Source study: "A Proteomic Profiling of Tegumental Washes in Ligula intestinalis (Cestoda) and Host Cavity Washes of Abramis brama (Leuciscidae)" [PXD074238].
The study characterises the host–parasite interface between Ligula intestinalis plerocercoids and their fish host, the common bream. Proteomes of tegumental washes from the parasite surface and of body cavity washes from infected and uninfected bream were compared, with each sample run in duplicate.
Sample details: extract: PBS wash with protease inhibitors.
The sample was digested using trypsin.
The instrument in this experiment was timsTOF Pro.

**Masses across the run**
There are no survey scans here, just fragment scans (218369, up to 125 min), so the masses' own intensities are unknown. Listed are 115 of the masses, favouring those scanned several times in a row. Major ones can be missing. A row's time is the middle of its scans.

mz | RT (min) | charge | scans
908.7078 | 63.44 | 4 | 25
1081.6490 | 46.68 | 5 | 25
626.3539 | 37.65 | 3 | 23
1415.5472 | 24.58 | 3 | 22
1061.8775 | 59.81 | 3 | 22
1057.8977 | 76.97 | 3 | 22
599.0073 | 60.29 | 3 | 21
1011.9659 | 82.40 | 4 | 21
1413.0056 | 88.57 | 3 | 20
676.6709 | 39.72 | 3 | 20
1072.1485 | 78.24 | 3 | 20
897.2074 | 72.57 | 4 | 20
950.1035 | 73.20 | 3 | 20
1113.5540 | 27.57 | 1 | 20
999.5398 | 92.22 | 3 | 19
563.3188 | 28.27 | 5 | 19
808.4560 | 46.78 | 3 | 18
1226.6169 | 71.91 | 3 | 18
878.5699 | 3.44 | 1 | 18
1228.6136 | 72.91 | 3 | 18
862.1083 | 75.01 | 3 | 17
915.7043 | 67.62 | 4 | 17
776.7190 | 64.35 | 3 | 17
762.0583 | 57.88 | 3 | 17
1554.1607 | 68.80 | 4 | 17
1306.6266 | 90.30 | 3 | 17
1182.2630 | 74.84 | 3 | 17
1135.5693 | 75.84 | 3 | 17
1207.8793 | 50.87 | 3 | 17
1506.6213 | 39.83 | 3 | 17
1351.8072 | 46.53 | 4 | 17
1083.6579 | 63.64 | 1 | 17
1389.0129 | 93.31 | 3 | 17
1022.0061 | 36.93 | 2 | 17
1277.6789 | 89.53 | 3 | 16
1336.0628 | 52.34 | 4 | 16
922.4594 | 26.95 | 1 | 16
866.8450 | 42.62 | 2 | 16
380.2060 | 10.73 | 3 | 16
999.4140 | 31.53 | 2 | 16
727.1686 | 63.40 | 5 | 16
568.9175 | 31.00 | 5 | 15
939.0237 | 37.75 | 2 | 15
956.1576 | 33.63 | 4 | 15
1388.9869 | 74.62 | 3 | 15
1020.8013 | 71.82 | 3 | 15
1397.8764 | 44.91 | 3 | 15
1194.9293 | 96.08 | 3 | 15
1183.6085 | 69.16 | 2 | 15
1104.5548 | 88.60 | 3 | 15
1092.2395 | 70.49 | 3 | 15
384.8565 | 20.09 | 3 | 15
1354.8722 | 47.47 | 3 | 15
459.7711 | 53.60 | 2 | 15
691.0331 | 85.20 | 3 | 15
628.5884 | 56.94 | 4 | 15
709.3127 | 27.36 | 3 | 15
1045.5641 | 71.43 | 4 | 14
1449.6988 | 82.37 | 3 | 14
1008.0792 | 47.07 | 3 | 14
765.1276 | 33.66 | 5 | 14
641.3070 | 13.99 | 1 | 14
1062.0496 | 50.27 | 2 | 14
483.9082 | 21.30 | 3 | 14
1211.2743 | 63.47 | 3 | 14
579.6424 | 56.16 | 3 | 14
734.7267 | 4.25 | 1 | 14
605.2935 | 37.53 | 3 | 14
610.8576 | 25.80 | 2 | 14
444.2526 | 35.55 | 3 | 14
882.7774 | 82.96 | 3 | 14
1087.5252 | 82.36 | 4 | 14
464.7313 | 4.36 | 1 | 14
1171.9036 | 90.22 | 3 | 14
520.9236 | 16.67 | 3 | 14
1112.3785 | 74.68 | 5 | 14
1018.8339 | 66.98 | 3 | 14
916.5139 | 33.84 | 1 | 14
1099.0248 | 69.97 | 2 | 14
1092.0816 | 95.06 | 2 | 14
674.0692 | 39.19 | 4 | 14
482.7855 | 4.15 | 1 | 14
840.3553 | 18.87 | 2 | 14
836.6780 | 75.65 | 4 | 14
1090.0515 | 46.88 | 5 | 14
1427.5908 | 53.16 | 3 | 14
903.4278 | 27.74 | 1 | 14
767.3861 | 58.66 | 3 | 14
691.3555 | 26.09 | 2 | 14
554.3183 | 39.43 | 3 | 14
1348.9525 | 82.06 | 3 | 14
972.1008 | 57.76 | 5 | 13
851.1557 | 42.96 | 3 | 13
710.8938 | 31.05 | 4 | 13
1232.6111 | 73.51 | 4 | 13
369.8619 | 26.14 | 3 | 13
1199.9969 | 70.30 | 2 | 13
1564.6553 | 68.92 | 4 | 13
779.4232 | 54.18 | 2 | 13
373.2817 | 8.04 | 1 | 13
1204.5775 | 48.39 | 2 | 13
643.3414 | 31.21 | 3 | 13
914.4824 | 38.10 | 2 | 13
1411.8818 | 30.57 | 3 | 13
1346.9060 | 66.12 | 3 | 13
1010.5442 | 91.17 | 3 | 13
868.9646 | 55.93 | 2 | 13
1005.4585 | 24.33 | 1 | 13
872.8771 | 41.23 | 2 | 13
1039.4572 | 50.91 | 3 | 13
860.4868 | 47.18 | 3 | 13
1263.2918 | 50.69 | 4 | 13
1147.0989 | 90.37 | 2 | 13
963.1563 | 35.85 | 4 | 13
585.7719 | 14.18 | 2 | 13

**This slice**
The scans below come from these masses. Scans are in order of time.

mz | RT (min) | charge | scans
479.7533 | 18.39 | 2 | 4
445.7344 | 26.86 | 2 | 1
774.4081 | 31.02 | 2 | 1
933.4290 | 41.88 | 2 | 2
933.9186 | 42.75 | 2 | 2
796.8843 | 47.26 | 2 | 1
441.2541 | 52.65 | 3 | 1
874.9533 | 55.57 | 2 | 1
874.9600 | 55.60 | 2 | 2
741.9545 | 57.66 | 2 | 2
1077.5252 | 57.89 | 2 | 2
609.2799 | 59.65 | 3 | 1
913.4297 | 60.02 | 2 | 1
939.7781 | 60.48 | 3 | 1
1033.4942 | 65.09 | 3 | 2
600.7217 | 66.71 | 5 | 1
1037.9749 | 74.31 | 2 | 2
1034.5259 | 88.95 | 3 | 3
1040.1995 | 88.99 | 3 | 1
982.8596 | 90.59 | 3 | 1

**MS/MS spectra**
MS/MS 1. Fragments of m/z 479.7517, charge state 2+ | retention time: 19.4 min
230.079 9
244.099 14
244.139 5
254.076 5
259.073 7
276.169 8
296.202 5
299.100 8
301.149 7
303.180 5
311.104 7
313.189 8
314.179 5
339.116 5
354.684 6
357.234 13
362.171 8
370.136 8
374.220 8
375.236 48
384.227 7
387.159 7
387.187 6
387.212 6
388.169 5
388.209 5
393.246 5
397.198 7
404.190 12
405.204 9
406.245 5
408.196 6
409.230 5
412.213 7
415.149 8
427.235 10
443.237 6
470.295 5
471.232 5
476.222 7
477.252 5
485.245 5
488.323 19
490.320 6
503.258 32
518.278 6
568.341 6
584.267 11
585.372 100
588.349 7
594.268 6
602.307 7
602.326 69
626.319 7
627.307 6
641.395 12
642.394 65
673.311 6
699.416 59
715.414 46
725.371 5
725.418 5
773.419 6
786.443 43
Fragment assignments: y2+ (276.169); y3+ (375.236); y4+ (488.323); y5+ (585.372); y6+ (642.394); y7+ (699.416); y8+ (786.443); b7+ (584.267); y5-NH3+ (568.341); y6-NH3++ (313.189); b4-H2O+ (299.100); precursor-NH3++ (471.232)
Candidates:
1) GDSGGPLVTR (confident, 99%)

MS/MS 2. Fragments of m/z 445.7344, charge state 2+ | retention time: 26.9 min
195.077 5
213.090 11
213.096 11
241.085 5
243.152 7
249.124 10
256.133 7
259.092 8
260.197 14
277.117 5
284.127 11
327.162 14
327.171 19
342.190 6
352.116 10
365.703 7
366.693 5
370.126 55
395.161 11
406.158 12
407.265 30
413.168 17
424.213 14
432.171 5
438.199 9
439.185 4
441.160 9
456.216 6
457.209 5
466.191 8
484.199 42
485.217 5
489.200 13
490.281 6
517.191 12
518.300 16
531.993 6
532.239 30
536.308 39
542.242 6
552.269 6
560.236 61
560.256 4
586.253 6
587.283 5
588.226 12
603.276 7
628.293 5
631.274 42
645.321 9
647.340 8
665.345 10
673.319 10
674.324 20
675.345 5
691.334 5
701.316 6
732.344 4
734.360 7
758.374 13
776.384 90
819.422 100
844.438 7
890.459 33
Fragment assignments: y2+ (260.197); y3+ (407.265); y4+ (536.308); y5+ (665.345); y7+ (819.422); b5+ (484.199); b6+ (631.274); y4-H2O+ (518.300); y5-H2O+ (647.340); b5-H2O+ (466.191); a6+ (603.276); precursor+ (890.459); internal EEF (406.158); internal AT[Dehydrated]EE (413.168); internal T[Dehydrated]EEF (489.200)
Candidates:
1) AAT[Dehydrated]EEFIK (leaning, 80%)
2) AATE[Dehydrated]EFIK (doubtful, 5%)
The peaks do not settle the modification site.

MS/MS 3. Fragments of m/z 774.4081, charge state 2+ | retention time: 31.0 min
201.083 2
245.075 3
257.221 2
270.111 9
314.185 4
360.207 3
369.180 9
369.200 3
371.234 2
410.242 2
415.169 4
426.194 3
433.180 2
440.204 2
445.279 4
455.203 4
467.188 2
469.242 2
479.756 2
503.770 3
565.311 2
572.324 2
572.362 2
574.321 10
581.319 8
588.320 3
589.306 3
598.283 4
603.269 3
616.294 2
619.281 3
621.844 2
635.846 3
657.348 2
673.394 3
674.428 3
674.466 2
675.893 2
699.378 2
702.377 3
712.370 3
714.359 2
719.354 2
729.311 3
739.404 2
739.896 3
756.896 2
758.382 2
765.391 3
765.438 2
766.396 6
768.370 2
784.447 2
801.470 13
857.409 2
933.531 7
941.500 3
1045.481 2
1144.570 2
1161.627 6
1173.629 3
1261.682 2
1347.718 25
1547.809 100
Fragment assignments: y4+ (445.279); y5+ (574.321); y6+ (673.394); y7+ (801.470); y10+ (1161.627); y10++ (581.319); y12+ (1347.718); b6+ (616.294); y3-H2O+ (314.185); y7-NH3+ (784.447); y10-H2O++ (572.324); y11-H2O++ (621.844); b3-H2O+ (270.111); b4-H2O+ (369.180); b6-H2O+ (598.283); b7-H2O+ (729.311); b8-H2O+ (857.409); precursor-H2O++ (765.391); precursor+ (1547.809)
Candidates:
1) AESVQTMKVELQGK (confident, 99%)

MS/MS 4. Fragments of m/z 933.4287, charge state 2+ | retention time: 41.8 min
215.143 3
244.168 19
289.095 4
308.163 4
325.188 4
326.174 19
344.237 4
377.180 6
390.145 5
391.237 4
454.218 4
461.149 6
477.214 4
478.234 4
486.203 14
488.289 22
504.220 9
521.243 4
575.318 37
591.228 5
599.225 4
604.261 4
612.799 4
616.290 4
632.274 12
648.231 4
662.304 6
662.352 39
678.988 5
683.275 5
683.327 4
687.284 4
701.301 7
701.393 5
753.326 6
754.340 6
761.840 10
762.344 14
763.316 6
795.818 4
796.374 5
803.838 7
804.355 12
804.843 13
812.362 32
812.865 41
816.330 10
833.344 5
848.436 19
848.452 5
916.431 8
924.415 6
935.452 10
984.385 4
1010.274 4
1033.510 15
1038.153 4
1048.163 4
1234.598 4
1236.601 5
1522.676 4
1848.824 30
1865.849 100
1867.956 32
Fragment assignments: y2+ (244.168); y3+ (391.237); y4+ (488.289); y5+ (575.318); y6+ (662.352); y7+ (848.436); y9+ (1033.510); y11+ (1234.598); y13+ (1522.676); y13++ (761.840); y14++ (812.362); b4+ (504.220); b5+ (632.274); b7+ (833.344); y13-NH3++ (753.326); y14-NH3++ (803.838); b3-H2O+ (326.174); b4-H2O+ (486.203); b6-H2O+ (701.301); b7-NH3+ (816.330); a2+ (215.143); precursor-H2O++ (924.415); precursor+ (1865.849); internal TC[Carbamidomethyl]Q (390.145); y13++ isotope (762.344); y14++ isotope (812.865)
Candidates:
1) EITC[Carbamidomethyl]QSNGQWSSPFPK (confident, 99%)

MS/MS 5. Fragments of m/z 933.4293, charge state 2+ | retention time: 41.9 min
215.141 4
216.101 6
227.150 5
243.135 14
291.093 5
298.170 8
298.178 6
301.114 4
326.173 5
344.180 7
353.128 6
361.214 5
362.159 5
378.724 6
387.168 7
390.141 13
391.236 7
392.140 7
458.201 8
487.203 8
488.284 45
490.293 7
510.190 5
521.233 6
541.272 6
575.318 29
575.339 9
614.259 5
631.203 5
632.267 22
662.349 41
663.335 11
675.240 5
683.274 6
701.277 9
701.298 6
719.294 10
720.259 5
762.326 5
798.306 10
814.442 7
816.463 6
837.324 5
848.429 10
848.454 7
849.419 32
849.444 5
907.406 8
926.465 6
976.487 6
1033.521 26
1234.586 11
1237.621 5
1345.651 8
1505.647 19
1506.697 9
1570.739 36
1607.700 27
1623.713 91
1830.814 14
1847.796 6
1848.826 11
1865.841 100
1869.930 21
The same precursor as scan 4 and at about the same time. Shared peaks include that scan's b5+, y3+, y4+, y5+, y6+, y7+, y9+ and y11+.
Fragment assignments: y3+ (391.236); y4+ (488.284); y5+ (575.318); y6+ (662.349); y7+ (848.429); y8+ (976.487); y9+ (1033.521); y11+ (1234.586); y14+ (1623.713); b2+ (243.135); b3+ (344.180); b5+ (632.267); b6+ (719.294); y13-NH3+ (1505.647); b3-H2O+ (326.173); b5-H2O+ (614.259); b6-H2O+ (701.298); a2+ (215.141); precursor+ (1865.841); internal TC[Carbamidomethyl]Q (390.141); internal WSSP (458.201)
Candidates:
1) EITC[Carbamidomethyl]QSNGQWSSPFPK (confident, 99%)

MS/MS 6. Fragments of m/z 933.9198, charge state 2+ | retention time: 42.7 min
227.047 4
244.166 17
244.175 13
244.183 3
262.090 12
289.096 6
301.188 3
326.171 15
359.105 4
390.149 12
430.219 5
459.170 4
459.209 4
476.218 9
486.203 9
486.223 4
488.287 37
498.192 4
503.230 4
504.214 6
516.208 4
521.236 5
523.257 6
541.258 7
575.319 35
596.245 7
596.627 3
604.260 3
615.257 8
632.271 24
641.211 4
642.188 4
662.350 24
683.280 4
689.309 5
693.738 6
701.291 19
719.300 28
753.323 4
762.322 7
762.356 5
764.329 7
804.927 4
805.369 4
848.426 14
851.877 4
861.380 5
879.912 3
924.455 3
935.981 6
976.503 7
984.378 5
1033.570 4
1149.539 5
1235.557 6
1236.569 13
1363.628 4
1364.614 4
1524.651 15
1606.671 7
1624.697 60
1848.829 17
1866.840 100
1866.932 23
Relative to scan 5, the neutral mass is about 0.98 Da heavier. Recurring here: that scan's b5+, b6+, y4+, y5+, y6+, y7+ and y8+. Shifted by that mass: scan 5's y11+ to 1235.557, y14+ to 1624.697.
Fragment assignments: y2+ (244.166); y4+ (488.287); y5+ (575.319); y6+ (662.350); y7+ (848.426); y8+ (976.503); y11+ (1235.557); y12+ (1363.628); y13++ (762.322); y14+ (1624.697); b4+ (504.214); b5+ (632.271); b6+ (719.300); y13-H2O++ (753.323); b3-H2O+ (326.171); b4-H2O+ (486.203); b6-H2O+ (701.291); b14-NH3+ (1606.671); a4+ (476.218); precursor+ (1866.840); internal C[Carbamidomethyl]Q (289.096); internal ITC[Carbamidomethyl]Q (503.230)
Candidates:
1) EITC[Carbamidomethyl]QSN[Deamidated]GQWSSPFPK (fairly confident, 90%)

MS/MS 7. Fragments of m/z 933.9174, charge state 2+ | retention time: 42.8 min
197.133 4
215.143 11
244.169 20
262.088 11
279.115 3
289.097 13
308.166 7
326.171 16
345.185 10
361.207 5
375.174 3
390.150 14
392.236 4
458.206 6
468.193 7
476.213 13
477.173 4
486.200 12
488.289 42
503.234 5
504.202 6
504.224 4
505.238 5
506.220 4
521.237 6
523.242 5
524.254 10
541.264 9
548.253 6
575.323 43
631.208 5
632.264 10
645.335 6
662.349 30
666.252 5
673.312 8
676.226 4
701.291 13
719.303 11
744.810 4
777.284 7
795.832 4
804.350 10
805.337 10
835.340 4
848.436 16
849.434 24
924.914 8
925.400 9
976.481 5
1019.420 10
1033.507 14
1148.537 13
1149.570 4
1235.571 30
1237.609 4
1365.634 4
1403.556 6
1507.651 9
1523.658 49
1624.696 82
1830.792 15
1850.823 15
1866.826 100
The same precursor as scan 6 and at about the same time. Shared peaks include scan 6's b6+, y2+, y4+, y5+, y6+, y7+, y11+ and y14+.
Fragment assignments: y2+ (244.169); y4+ (488.289); y5+ (575.323); y6+ (662.349); y7+ (848.436); y8+ (976.481); y9+ (1033.507); y10+ (1148.537); y11+ (1235.571); y13+ (1523.658); y14+ (1624.696); b4+ (504.202); b5+ (632.264); b6+ (719.303); b9+ (1019.420); y6-NH3+ (645.335); y12-H2O++ (673.312); y14-NH3++ (804.350); b3-H2O+ (326.171); b4-H2O+ (486.200); b6-H2O+ (701.291); precursor-H2O++ (924.914); precursor-NH3++ (925.400); precursor+ (1866.826); internal TC[Carbamidomethyl] (262.088); internal C[Carbamidomethyl]Q (289.097); internal WSSP (458.206); internal TC[Carbamidomethyl]QS (477.173)
Candidates:
1) EITC[Carbamidomethyl]QSN[Deamidated]GQWSSPFPK (confident, 99%)

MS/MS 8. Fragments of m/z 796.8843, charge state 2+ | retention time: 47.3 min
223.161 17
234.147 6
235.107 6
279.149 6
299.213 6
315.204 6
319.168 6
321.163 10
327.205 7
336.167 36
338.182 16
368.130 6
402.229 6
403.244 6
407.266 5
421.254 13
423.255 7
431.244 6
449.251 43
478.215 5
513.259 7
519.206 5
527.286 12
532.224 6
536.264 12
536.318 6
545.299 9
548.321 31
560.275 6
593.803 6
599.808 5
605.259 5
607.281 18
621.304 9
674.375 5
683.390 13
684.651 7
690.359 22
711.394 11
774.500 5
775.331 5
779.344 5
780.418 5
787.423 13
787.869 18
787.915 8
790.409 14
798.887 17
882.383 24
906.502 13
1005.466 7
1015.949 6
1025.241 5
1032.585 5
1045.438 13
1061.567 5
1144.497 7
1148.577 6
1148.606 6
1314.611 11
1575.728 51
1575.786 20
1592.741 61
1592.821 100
Fragment assignments: y2+ (338.182); y5+ (607.281); y8+ (882.383); y9+ (1045.438); y10+ (1144.497); y12+ (1314.611); b2+ (279.149); b3+ (336.167); b4+ (449.251); b5+ (548.321); b6+ (711.394); b4-H2O+ (431.244); b7-H2O+ (780.418); a4+ (421.254); a6+ (683.390); precursor-H2O++ (787.869)
Candidates:
1) [Formyl]-HIGLVYSGMGPDYR (fairly confident, 85%)

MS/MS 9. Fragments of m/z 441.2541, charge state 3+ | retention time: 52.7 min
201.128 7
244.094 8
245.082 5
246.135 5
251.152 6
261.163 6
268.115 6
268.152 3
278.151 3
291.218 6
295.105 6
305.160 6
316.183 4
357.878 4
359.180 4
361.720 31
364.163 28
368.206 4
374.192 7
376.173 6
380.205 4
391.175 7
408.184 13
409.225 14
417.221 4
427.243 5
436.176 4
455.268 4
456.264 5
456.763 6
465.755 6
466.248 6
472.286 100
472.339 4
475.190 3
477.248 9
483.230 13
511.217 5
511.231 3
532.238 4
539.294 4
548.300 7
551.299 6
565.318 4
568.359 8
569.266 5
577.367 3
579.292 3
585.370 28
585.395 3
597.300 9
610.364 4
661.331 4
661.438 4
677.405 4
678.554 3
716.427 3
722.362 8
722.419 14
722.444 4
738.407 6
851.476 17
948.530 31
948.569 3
Fragment assignments: y4+ (472.286); y5+ (585.370); y6+ (722.419); y6++ (361.720); y7+ (851.476); y8+ (948.530); y9++ (548.300); y4-NH3+ (455.268); y8-H2O++ (465.755); y8-NH3++ (466.248); y9-H2O++ (539.294); b10-H2O++ (565.318); internal HL (251.152); internal PEH (364.163); internal PEHL (477.248); internal FPEH (511.231)
Candidates:
1) LLFPEHLPLSR (fairly confident, 90%)

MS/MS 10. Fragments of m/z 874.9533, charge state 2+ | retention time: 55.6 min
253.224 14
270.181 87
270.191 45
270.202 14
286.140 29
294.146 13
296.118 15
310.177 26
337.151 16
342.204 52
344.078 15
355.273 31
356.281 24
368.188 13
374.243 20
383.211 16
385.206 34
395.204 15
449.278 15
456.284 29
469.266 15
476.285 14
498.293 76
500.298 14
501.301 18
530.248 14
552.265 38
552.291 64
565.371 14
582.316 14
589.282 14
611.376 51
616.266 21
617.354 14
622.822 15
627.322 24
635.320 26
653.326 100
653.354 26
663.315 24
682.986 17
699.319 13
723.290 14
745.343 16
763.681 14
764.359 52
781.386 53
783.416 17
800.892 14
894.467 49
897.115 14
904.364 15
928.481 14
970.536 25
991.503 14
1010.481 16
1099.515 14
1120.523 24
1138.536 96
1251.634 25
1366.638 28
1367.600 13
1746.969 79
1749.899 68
Fragment assignments: no ion series assigned
Candidates: unidentified

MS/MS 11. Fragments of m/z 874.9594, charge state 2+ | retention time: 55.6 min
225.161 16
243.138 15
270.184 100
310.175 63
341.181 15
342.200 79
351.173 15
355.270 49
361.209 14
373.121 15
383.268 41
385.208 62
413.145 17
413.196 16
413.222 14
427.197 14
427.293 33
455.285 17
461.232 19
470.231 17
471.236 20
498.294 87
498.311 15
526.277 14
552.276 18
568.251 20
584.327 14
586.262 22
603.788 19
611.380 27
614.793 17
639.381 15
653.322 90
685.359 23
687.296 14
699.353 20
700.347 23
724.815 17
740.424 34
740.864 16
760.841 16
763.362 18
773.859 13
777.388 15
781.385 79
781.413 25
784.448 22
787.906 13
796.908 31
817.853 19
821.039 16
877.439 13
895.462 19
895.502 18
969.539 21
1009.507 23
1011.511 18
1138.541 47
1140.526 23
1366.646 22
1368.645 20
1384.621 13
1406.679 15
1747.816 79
Fragment assignments: no ion series assigned
Candidates: unassigned

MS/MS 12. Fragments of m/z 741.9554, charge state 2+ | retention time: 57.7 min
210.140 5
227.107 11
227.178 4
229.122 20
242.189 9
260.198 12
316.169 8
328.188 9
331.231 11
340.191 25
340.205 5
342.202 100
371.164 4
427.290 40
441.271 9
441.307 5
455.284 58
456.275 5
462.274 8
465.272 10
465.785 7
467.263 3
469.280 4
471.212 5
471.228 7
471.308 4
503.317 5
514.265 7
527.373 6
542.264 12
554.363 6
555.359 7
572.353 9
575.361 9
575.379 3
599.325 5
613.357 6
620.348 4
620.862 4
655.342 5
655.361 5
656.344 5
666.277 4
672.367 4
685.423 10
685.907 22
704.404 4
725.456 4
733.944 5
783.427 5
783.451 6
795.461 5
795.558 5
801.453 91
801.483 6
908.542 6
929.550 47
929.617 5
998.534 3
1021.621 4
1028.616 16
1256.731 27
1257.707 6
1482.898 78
Fragment assignments: no ion series assigned
Candidates: no reliable match

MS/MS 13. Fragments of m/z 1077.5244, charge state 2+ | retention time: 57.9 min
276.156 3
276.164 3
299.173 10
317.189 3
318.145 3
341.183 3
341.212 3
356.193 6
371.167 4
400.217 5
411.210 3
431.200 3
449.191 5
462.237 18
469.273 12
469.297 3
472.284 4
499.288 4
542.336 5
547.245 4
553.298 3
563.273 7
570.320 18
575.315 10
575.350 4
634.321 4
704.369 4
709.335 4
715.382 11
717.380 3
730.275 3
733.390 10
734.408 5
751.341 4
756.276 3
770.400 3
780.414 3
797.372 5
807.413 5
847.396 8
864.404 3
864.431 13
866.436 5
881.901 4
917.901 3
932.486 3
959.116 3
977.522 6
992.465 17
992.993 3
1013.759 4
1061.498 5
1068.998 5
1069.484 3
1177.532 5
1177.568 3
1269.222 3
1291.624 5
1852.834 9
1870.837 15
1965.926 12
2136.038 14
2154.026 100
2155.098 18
Fragment assignments: y2+ (276.156); y3+ (462.237); y4+ (575.315); y5+ (704.369); y9+ (1177.532); y15+ (1870.837); y16++ (992.465); b4+ (341.212); b5+ (469.273); b6+ (570.320); b7+ (733.390); b8+ (864.431); b9+ (977.522); y15-H2O+ (1852.834); y16-H2O+ (1965.926); b6-NH3+ (553.298); b7-H2O+ (715.382); b8-NH3+ (847.396); precursor-NH3++ (1068.998); precursor+ (2154.026); internal IGQT (400.217)
Candidates:
1) AVIGQTYMLTQDEELWEK (confident, 99%)

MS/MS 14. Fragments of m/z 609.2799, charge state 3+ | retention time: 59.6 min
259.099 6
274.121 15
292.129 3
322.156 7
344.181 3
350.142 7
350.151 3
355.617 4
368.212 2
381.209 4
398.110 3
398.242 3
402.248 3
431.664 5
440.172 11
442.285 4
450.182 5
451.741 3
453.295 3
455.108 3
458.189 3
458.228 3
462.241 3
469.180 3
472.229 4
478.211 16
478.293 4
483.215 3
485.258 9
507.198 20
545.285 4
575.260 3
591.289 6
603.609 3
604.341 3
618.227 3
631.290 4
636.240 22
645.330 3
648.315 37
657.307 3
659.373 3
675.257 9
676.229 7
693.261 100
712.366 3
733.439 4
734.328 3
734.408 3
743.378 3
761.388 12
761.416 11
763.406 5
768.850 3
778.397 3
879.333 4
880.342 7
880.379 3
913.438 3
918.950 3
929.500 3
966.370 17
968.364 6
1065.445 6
Fragment assignments: y3+ (450.182); y4+ (507.198); y5+ (636.240); y6+ (693.261); y7+ (879.333); y7++ (440.172); y8+ (966.370); y9+ (1065.445); b2+ (350.151); b3+ (478.211); b4+ (591.289); b5+ (648.315); b6+ (761.388); y5-H2O+ (618.227); y6-H2O+ (675.257); y6-NH3+ (676.229); y7-NH3++ (431.664); b5-NH3+ (631.290); b6-H2O+ (743.378); b8-H2O+ (929.500); a2+ (322.156); precursor-NH3+++ (603.609); internal YQ (292.129)
Candidates:
1) WYQIGIVSWGEGC[Carbamidomethyl]DR (confident, 99%)

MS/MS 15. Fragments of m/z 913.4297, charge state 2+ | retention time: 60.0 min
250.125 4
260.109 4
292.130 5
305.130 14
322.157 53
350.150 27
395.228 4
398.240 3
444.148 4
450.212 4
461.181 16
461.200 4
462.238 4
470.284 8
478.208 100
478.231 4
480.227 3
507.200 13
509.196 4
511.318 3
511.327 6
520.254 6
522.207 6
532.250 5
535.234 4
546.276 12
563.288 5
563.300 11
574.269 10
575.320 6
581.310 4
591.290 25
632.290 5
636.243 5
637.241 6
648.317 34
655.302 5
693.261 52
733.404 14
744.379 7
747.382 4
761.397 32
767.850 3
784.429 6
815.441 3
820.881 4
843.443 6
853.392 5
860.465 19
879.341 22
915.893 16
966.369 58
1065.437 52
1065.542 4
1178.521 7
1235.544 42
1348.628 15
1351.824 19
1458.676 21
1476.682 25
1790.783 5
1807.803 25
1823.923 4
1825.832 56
Same neutral mass as scan 14, in a different charge state and at about the same time. Shared peaks include scan 14's b5+, b6+, y4+, y5+, y6+, y7+, y8+ and y9+.
Fragment assignments: y4+ (507.200); y5+ (636.243); y6+ (693.261); y7+ (879.341); y8+ (966.369); y9+ (1065.437); y10+ (1178.521); y11+ (1235.544); y12+ (1348.628); y13+ (1476.682); b2+ (350.150); b3+ (478.208); b4+ (591.290); b5+ (648.317); b6+ (761.397); b7+ (860.465); y13-H2O+ (1458.676); b3-NH3+ (461.181); b4-NH3+ (574.269); b6-NH3+ (744.379); b7-NH3+ (843.443); a2+ (322.157); a3+ (450.212); a4+ (563.300); a6+ (733.404); precursor+ (1825.832); internal YQ (292.130)
Candidates:
1) WYQIGIVSWGEGC[Carbamidomethyl]DR (fairly confident, 90%)

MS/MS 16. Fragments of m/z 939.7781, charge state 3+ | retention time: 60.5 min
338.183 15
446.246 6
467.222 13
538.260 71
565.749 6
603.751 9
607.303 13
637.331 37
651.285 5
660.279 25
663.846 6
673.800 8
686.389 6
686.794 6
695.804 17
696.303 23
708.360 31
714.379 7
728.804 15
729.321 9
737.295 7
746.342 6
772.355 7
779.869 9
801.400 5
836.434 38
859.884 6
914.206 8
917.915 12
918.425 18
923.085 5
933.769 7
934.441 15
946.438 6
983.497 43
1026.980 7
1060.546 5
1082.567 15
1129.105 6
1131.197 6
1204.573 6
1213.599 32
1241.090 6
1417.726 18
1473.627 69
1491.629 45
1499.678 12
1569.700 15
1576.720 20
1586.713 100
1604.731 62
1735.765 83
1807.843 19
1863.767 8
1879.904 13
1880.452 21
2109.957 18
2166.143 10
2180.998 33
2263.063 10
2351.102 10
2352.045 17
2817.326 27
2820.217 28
Fragment assignments: y2+ (338.183); y3+ (467.222); y4+ (538.260); y5+ (637.331); y6+ (708.360); y7+ (836.434); y8+ (983.497); y9+ (1082.567); y10+ (1213.599); y10++ (607.303); y11++ (663.846); y12++ (714.379); b13++ (695.804); b14++ (746.342); b15+ (1604.731); b16+ (1735.765); b19+ (2109.957); b20+ (2180.998); b22+ (2351.102); b16-NH3++ (859.884); b21-NH3+ (2263.063); precursor-H2O+++ (933.769); precursor+ (2817.326); b13++ isotope (696.303)
Candidates:
1) QKSSHGGYDTTQ[Deamidated]VTIMVFQAVAEYR (tentative, 45%)
2) Q[Deamidated]KSSHGGYDTTQVTIMVFQAVAEYR (doubtful, 35%)
The peaks do not settle the modification site.

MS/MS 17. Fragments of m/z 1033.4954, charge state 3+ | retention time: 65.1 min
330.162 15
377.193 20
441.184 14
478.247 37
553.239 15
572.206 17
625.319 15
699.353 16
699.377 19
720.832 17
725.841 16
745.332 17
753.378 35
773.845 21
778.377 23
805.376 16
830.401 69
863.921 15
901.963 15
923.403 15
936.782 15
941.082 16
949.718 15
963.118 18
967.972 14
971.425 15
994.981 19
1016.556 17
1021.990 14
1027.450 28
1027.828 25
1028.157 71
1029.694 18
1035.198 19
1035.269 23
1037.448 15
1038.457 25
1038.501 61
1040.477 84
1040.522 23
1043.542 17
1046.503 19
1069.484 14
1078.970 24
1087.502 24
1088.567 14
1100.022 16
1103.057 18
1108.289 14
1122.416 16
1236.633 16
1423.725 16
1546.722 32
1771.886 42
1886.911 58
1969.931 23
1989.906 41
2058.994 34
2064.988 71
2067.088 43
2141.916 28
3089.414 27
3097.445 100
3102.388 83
Fragment assignments: y3+ (377.193); y4+ (478.247); y5+ (625.319); y6+ (753.378); y9+ (1040.477); y13++ (720.832); b6+ (699.377); b15+ (1771.886); b16+ (1886.911); b18+ (2058.994); b17-H2O+ (1969.931); b20-H2O++ (1100.022); precursor-NH3+++ (1027.828); precursor-NH3+++ isotope (1028.157)
Candidates:
1) KQVEVDGQQC[Carbamidomethyl]MLEILDTAGTEQFTAMR (fairly confident, 90%)

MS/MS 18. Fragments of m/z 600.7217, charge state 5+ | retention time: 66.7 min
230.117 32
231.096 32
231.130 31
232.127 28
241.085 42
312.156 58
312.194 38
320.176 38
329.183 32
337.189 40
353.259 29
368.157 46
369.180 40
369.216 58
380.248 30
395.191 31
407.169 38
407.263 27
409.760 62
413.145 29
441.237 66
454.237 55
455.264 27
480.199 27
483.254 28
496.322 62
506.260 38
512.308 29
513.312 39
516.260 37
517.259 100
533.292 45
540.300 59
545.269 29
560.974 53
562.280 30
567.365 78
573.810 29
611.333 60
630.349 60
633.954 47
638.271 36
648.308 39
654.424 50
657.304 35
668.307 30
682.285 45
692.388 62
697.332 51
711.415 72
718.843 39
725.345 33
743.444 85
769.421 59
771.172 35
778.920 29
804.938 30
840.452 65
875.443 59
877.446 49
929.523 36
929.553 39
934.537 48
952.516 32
Fragment assignments: no ion series assigned
Candidates: no reliable match

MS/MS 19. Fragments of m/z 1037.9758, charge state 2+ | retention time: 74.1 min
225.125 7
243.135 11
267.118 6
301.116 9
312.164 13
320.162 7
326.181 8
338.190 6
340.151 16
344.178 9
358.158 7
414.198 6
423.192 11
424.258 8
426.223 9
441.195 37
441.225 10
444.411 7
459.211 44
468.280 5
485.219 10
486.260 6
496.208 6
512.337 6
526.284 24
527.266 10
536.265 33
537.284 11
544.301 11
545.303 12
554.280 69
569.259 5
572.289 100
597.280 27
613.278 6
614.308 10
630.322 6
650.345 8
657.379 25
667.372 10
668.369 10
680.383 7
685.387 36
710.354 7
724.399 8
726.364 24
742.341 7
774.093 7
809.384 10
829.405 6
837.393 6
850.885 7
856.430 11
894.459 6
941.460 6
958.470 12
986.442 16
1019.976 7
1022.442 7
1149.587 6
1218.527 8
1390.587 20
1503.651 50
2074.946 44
Fragment assignments: y4+ (597.280); y5+ (710.354); y11+ (1390.587); y12+ (1503.651); b2+ (243.135); b3+ (358.158); b4+ (459.211); b5+ (572.289); b6+ (685.387); y14-NH3++ (850.885); b2-H2O+ (225.125); b3-H2O+ (340.151); b4-H2O+ (441.195); b5-H2O+ (554.280); b6-H2O+ (667.372); b11-H2O+ (1218.527); a6+ (657.379); precursor+ (2074.946)
Candidates:
1) ELDTLISDSMMELQMYR (fairly confident, 90%)

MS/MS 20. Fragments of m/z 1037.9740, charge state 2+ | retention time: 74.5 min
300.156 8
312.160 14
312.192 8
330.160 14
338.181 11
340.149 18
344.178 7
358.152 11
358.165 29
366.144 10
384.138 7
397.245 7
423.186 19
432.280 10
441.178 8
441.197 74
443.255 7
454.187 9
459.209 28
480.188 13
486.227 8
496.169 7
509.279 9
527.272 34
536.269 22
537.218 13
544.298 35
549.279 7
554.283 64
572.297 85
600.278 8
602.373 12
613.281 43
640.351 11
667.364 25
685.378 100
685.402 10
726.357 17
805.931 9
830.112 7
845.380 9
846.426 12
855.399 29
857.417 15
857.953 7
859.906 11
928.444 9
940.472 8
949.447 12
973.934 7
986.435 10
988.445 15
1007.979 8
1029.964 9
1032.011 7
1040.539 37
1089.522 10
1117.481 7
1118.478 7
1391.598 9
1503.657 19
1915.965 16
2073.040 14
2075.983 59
The same precursor as scan 19 and at about the same time. Shared peaks include scan 19's b3+, b4+, b5+, b6+ and y12+.
Fragment assignments: y2+ (338.181); y12+ (1503.657); b3+ (358.165); b4+ (459.209); b5+ (572.297); b6+ (685.378); b3-H2O+ (340.149); b4-H2O+ (441.197); b5-H2O+ (554.283); b6-H2O+ (667.364); a3+ (330.160); a5+ (544.298)
Candidates:
1) ELDTLISDSMMELQMYR (fairly confident, 90%)

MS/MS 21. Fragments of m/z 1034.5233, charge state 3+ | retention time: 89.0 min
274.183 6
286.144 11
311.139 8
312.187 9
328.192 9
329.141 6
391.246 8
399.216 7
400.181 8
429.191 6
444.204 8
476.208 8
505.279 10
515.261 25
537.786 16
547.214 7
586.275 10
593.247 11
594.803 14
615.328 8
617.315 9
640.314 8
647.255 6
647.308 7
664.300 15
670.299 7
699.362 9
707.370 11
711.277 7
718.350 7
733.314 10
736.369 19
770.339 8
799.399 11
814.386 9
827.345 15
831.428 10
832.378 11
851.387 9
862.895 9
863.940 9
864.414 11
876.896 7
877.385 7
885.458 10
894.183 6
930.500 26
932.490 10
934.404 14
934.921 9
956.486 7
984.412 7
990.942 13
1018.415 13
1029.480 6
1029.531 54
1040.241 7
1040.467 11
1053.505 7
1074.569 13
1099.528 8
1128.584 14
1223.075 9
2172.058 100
Fragment assignments: y2+ (274.183); y6+ (736.369); y7+ (864.414); y9+ (1074.569); y9++ (537.786); y10++ (594.803); y20+ (2172.058); b5+ (476.208); b7+ (718.350); b9+ (930.500); y5-H2O+ (617.315); b8-H2O+ (799.399)
Candidates:
1) AFADALEVIPMALAENSGLNPIQTMTEVR (fairly confident, 90%)

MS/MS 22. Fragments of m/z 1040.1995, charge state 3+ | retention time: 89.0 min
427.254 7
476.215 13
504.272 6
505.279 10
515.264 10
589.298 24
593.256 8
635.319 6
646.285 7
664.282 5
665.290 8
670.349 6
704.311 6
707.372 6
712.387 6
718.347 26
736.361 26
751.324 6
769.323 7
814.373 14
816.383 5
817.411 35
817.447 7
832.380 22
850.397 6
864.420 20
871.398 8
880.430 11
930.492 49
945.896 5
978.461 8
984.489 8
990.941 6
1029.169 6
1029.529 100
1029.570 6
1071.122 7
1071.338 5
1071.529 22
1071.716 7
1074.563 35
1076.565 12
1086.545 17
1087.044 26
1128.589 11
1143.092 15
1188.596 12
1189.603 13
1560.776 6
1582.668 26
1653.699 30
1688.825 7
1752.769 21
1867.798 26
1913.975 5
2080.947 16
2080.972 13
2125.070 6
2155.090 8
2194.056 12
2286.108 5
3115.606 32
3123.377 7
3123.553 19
Fragment assignments: y4+ (504.272); y5+ (635.319); y6+ (736.361); y7+ (864.420); y9+ (1074.563); y10+ (1188.596); y15+ (1688.825); y16++ (880.430); b5+ (476.215); b6+ (589.298); b7+ (718.347); b8+ (817.411); b9+ (930.492); y4+ isotope (505.279); y10+ isotope (1189.603)
Candidates:
1) AFADALEVIPM[Oxidation]ALAENSGLNPIQTMTEVR as its M+1 isotope (leaning, 65%)
2) AFADALEVIP[Oxidation]MALAENSGLNPIQTMTEVR as its M+1 isotope (doubtful, 15%)
3) AFADALEVIPM[Oxidation]ALAENSGLN[Deamidated]PIQTMTEVR (doubtful, 5%)

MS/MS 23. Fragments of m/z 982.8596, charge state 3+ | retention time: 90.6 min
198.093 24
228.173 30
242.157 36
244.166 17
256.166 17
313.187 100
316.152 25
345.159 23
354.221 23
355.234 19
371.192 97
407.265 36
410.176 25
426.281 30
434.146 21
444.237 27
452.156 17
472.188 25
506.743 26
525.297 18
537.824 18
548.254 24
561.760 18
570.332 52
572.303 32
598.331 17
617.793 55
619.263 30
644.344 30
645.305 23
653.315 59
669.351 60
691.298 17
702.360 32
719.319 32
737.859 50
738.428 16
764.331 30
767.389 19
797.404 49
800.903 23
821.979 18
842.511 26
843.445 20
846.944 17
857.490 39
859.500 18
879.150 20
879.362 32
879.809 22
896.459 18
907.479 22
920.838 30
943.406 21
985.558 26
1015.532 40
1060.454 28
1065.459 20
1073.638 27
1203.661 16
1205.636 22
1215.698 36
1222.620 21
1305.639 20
Fragment assignments: y3+ (407.265); y7+ (859.500); y9+ (1073.638); y11+ (1215.698); y16++ (821.979); y17++ (857.490); y23++ (1203.661); b4+ (313.187); b7+ (598.331); b8+ (669.351); b14++ (702.360); y19-NH3++ (985.558); b17-H2O++ (800.903); internal AAL (256.166); internal C[Carbamidomethyl]LA (345.159); internal VAAL (355.234); internal AALD (371.192)
Candidates:
1) AVAALDGAKYC[Carbamidomethyl]LAVASGLAATLTITHLFK (fairly confident, 90%)

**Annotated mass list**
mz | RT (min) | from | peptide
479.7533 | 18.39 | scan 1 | GDSGGPLVTR
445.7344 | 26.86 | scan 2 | AAT[Dehydrated]EEFIK (site uncertain)
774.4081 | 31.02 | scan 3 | AESVQTMKVELQGK
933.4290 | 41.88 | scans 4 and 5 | EITC[Carbamidomethyl]QSNGQWSSPFPK
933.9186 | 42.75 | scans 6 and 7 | EITC[Carbamidomethyl]QSN[Deamidated]GQWSSPFPK
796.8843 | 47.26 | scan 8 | [Formyl]-HIGLVYSGMGPDYR
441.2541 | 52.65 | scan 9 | LLFPEHLPLSR
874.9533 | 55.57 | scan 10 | unlabelled
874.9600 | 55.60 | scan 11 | unlabelled
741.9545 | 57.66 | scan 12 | unlabelled
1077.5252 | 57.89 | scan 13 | AVIGQTYMLTQDEELWEK
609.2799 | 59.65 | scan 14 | WYQIGIVSWGEGC[Carbamidomethyl]DR
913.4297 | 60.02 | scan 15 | WYQIGIVSWGEGC[Carbamidomethyl]DR
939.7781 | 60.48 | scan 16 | QKSSHGGYDTTQ[Deamidated]VTIMVFQAVAEYR (only a guess)
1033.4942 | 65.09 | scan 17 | KQVEVDGQQC[Carbamidomethyl]MLEILDTAGTEQFTAMR
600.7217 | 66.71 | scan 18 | unlabelled
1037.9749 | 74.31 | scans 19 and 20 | ELDTLISDSMMELQMYR
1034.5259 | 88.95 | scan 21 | AFADALEVIPMALAENSGLNPIQTMTEVR
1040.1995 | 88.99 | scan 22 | AFADALEVIPM[Oxidation]ALAENSGLNPIQTMTEVR as its M+1 isotope (modification uncertain)
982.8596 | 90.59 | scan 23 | AVAALDGAKYC[Carbamidomethyl]LAVASGLAATLTITHLFK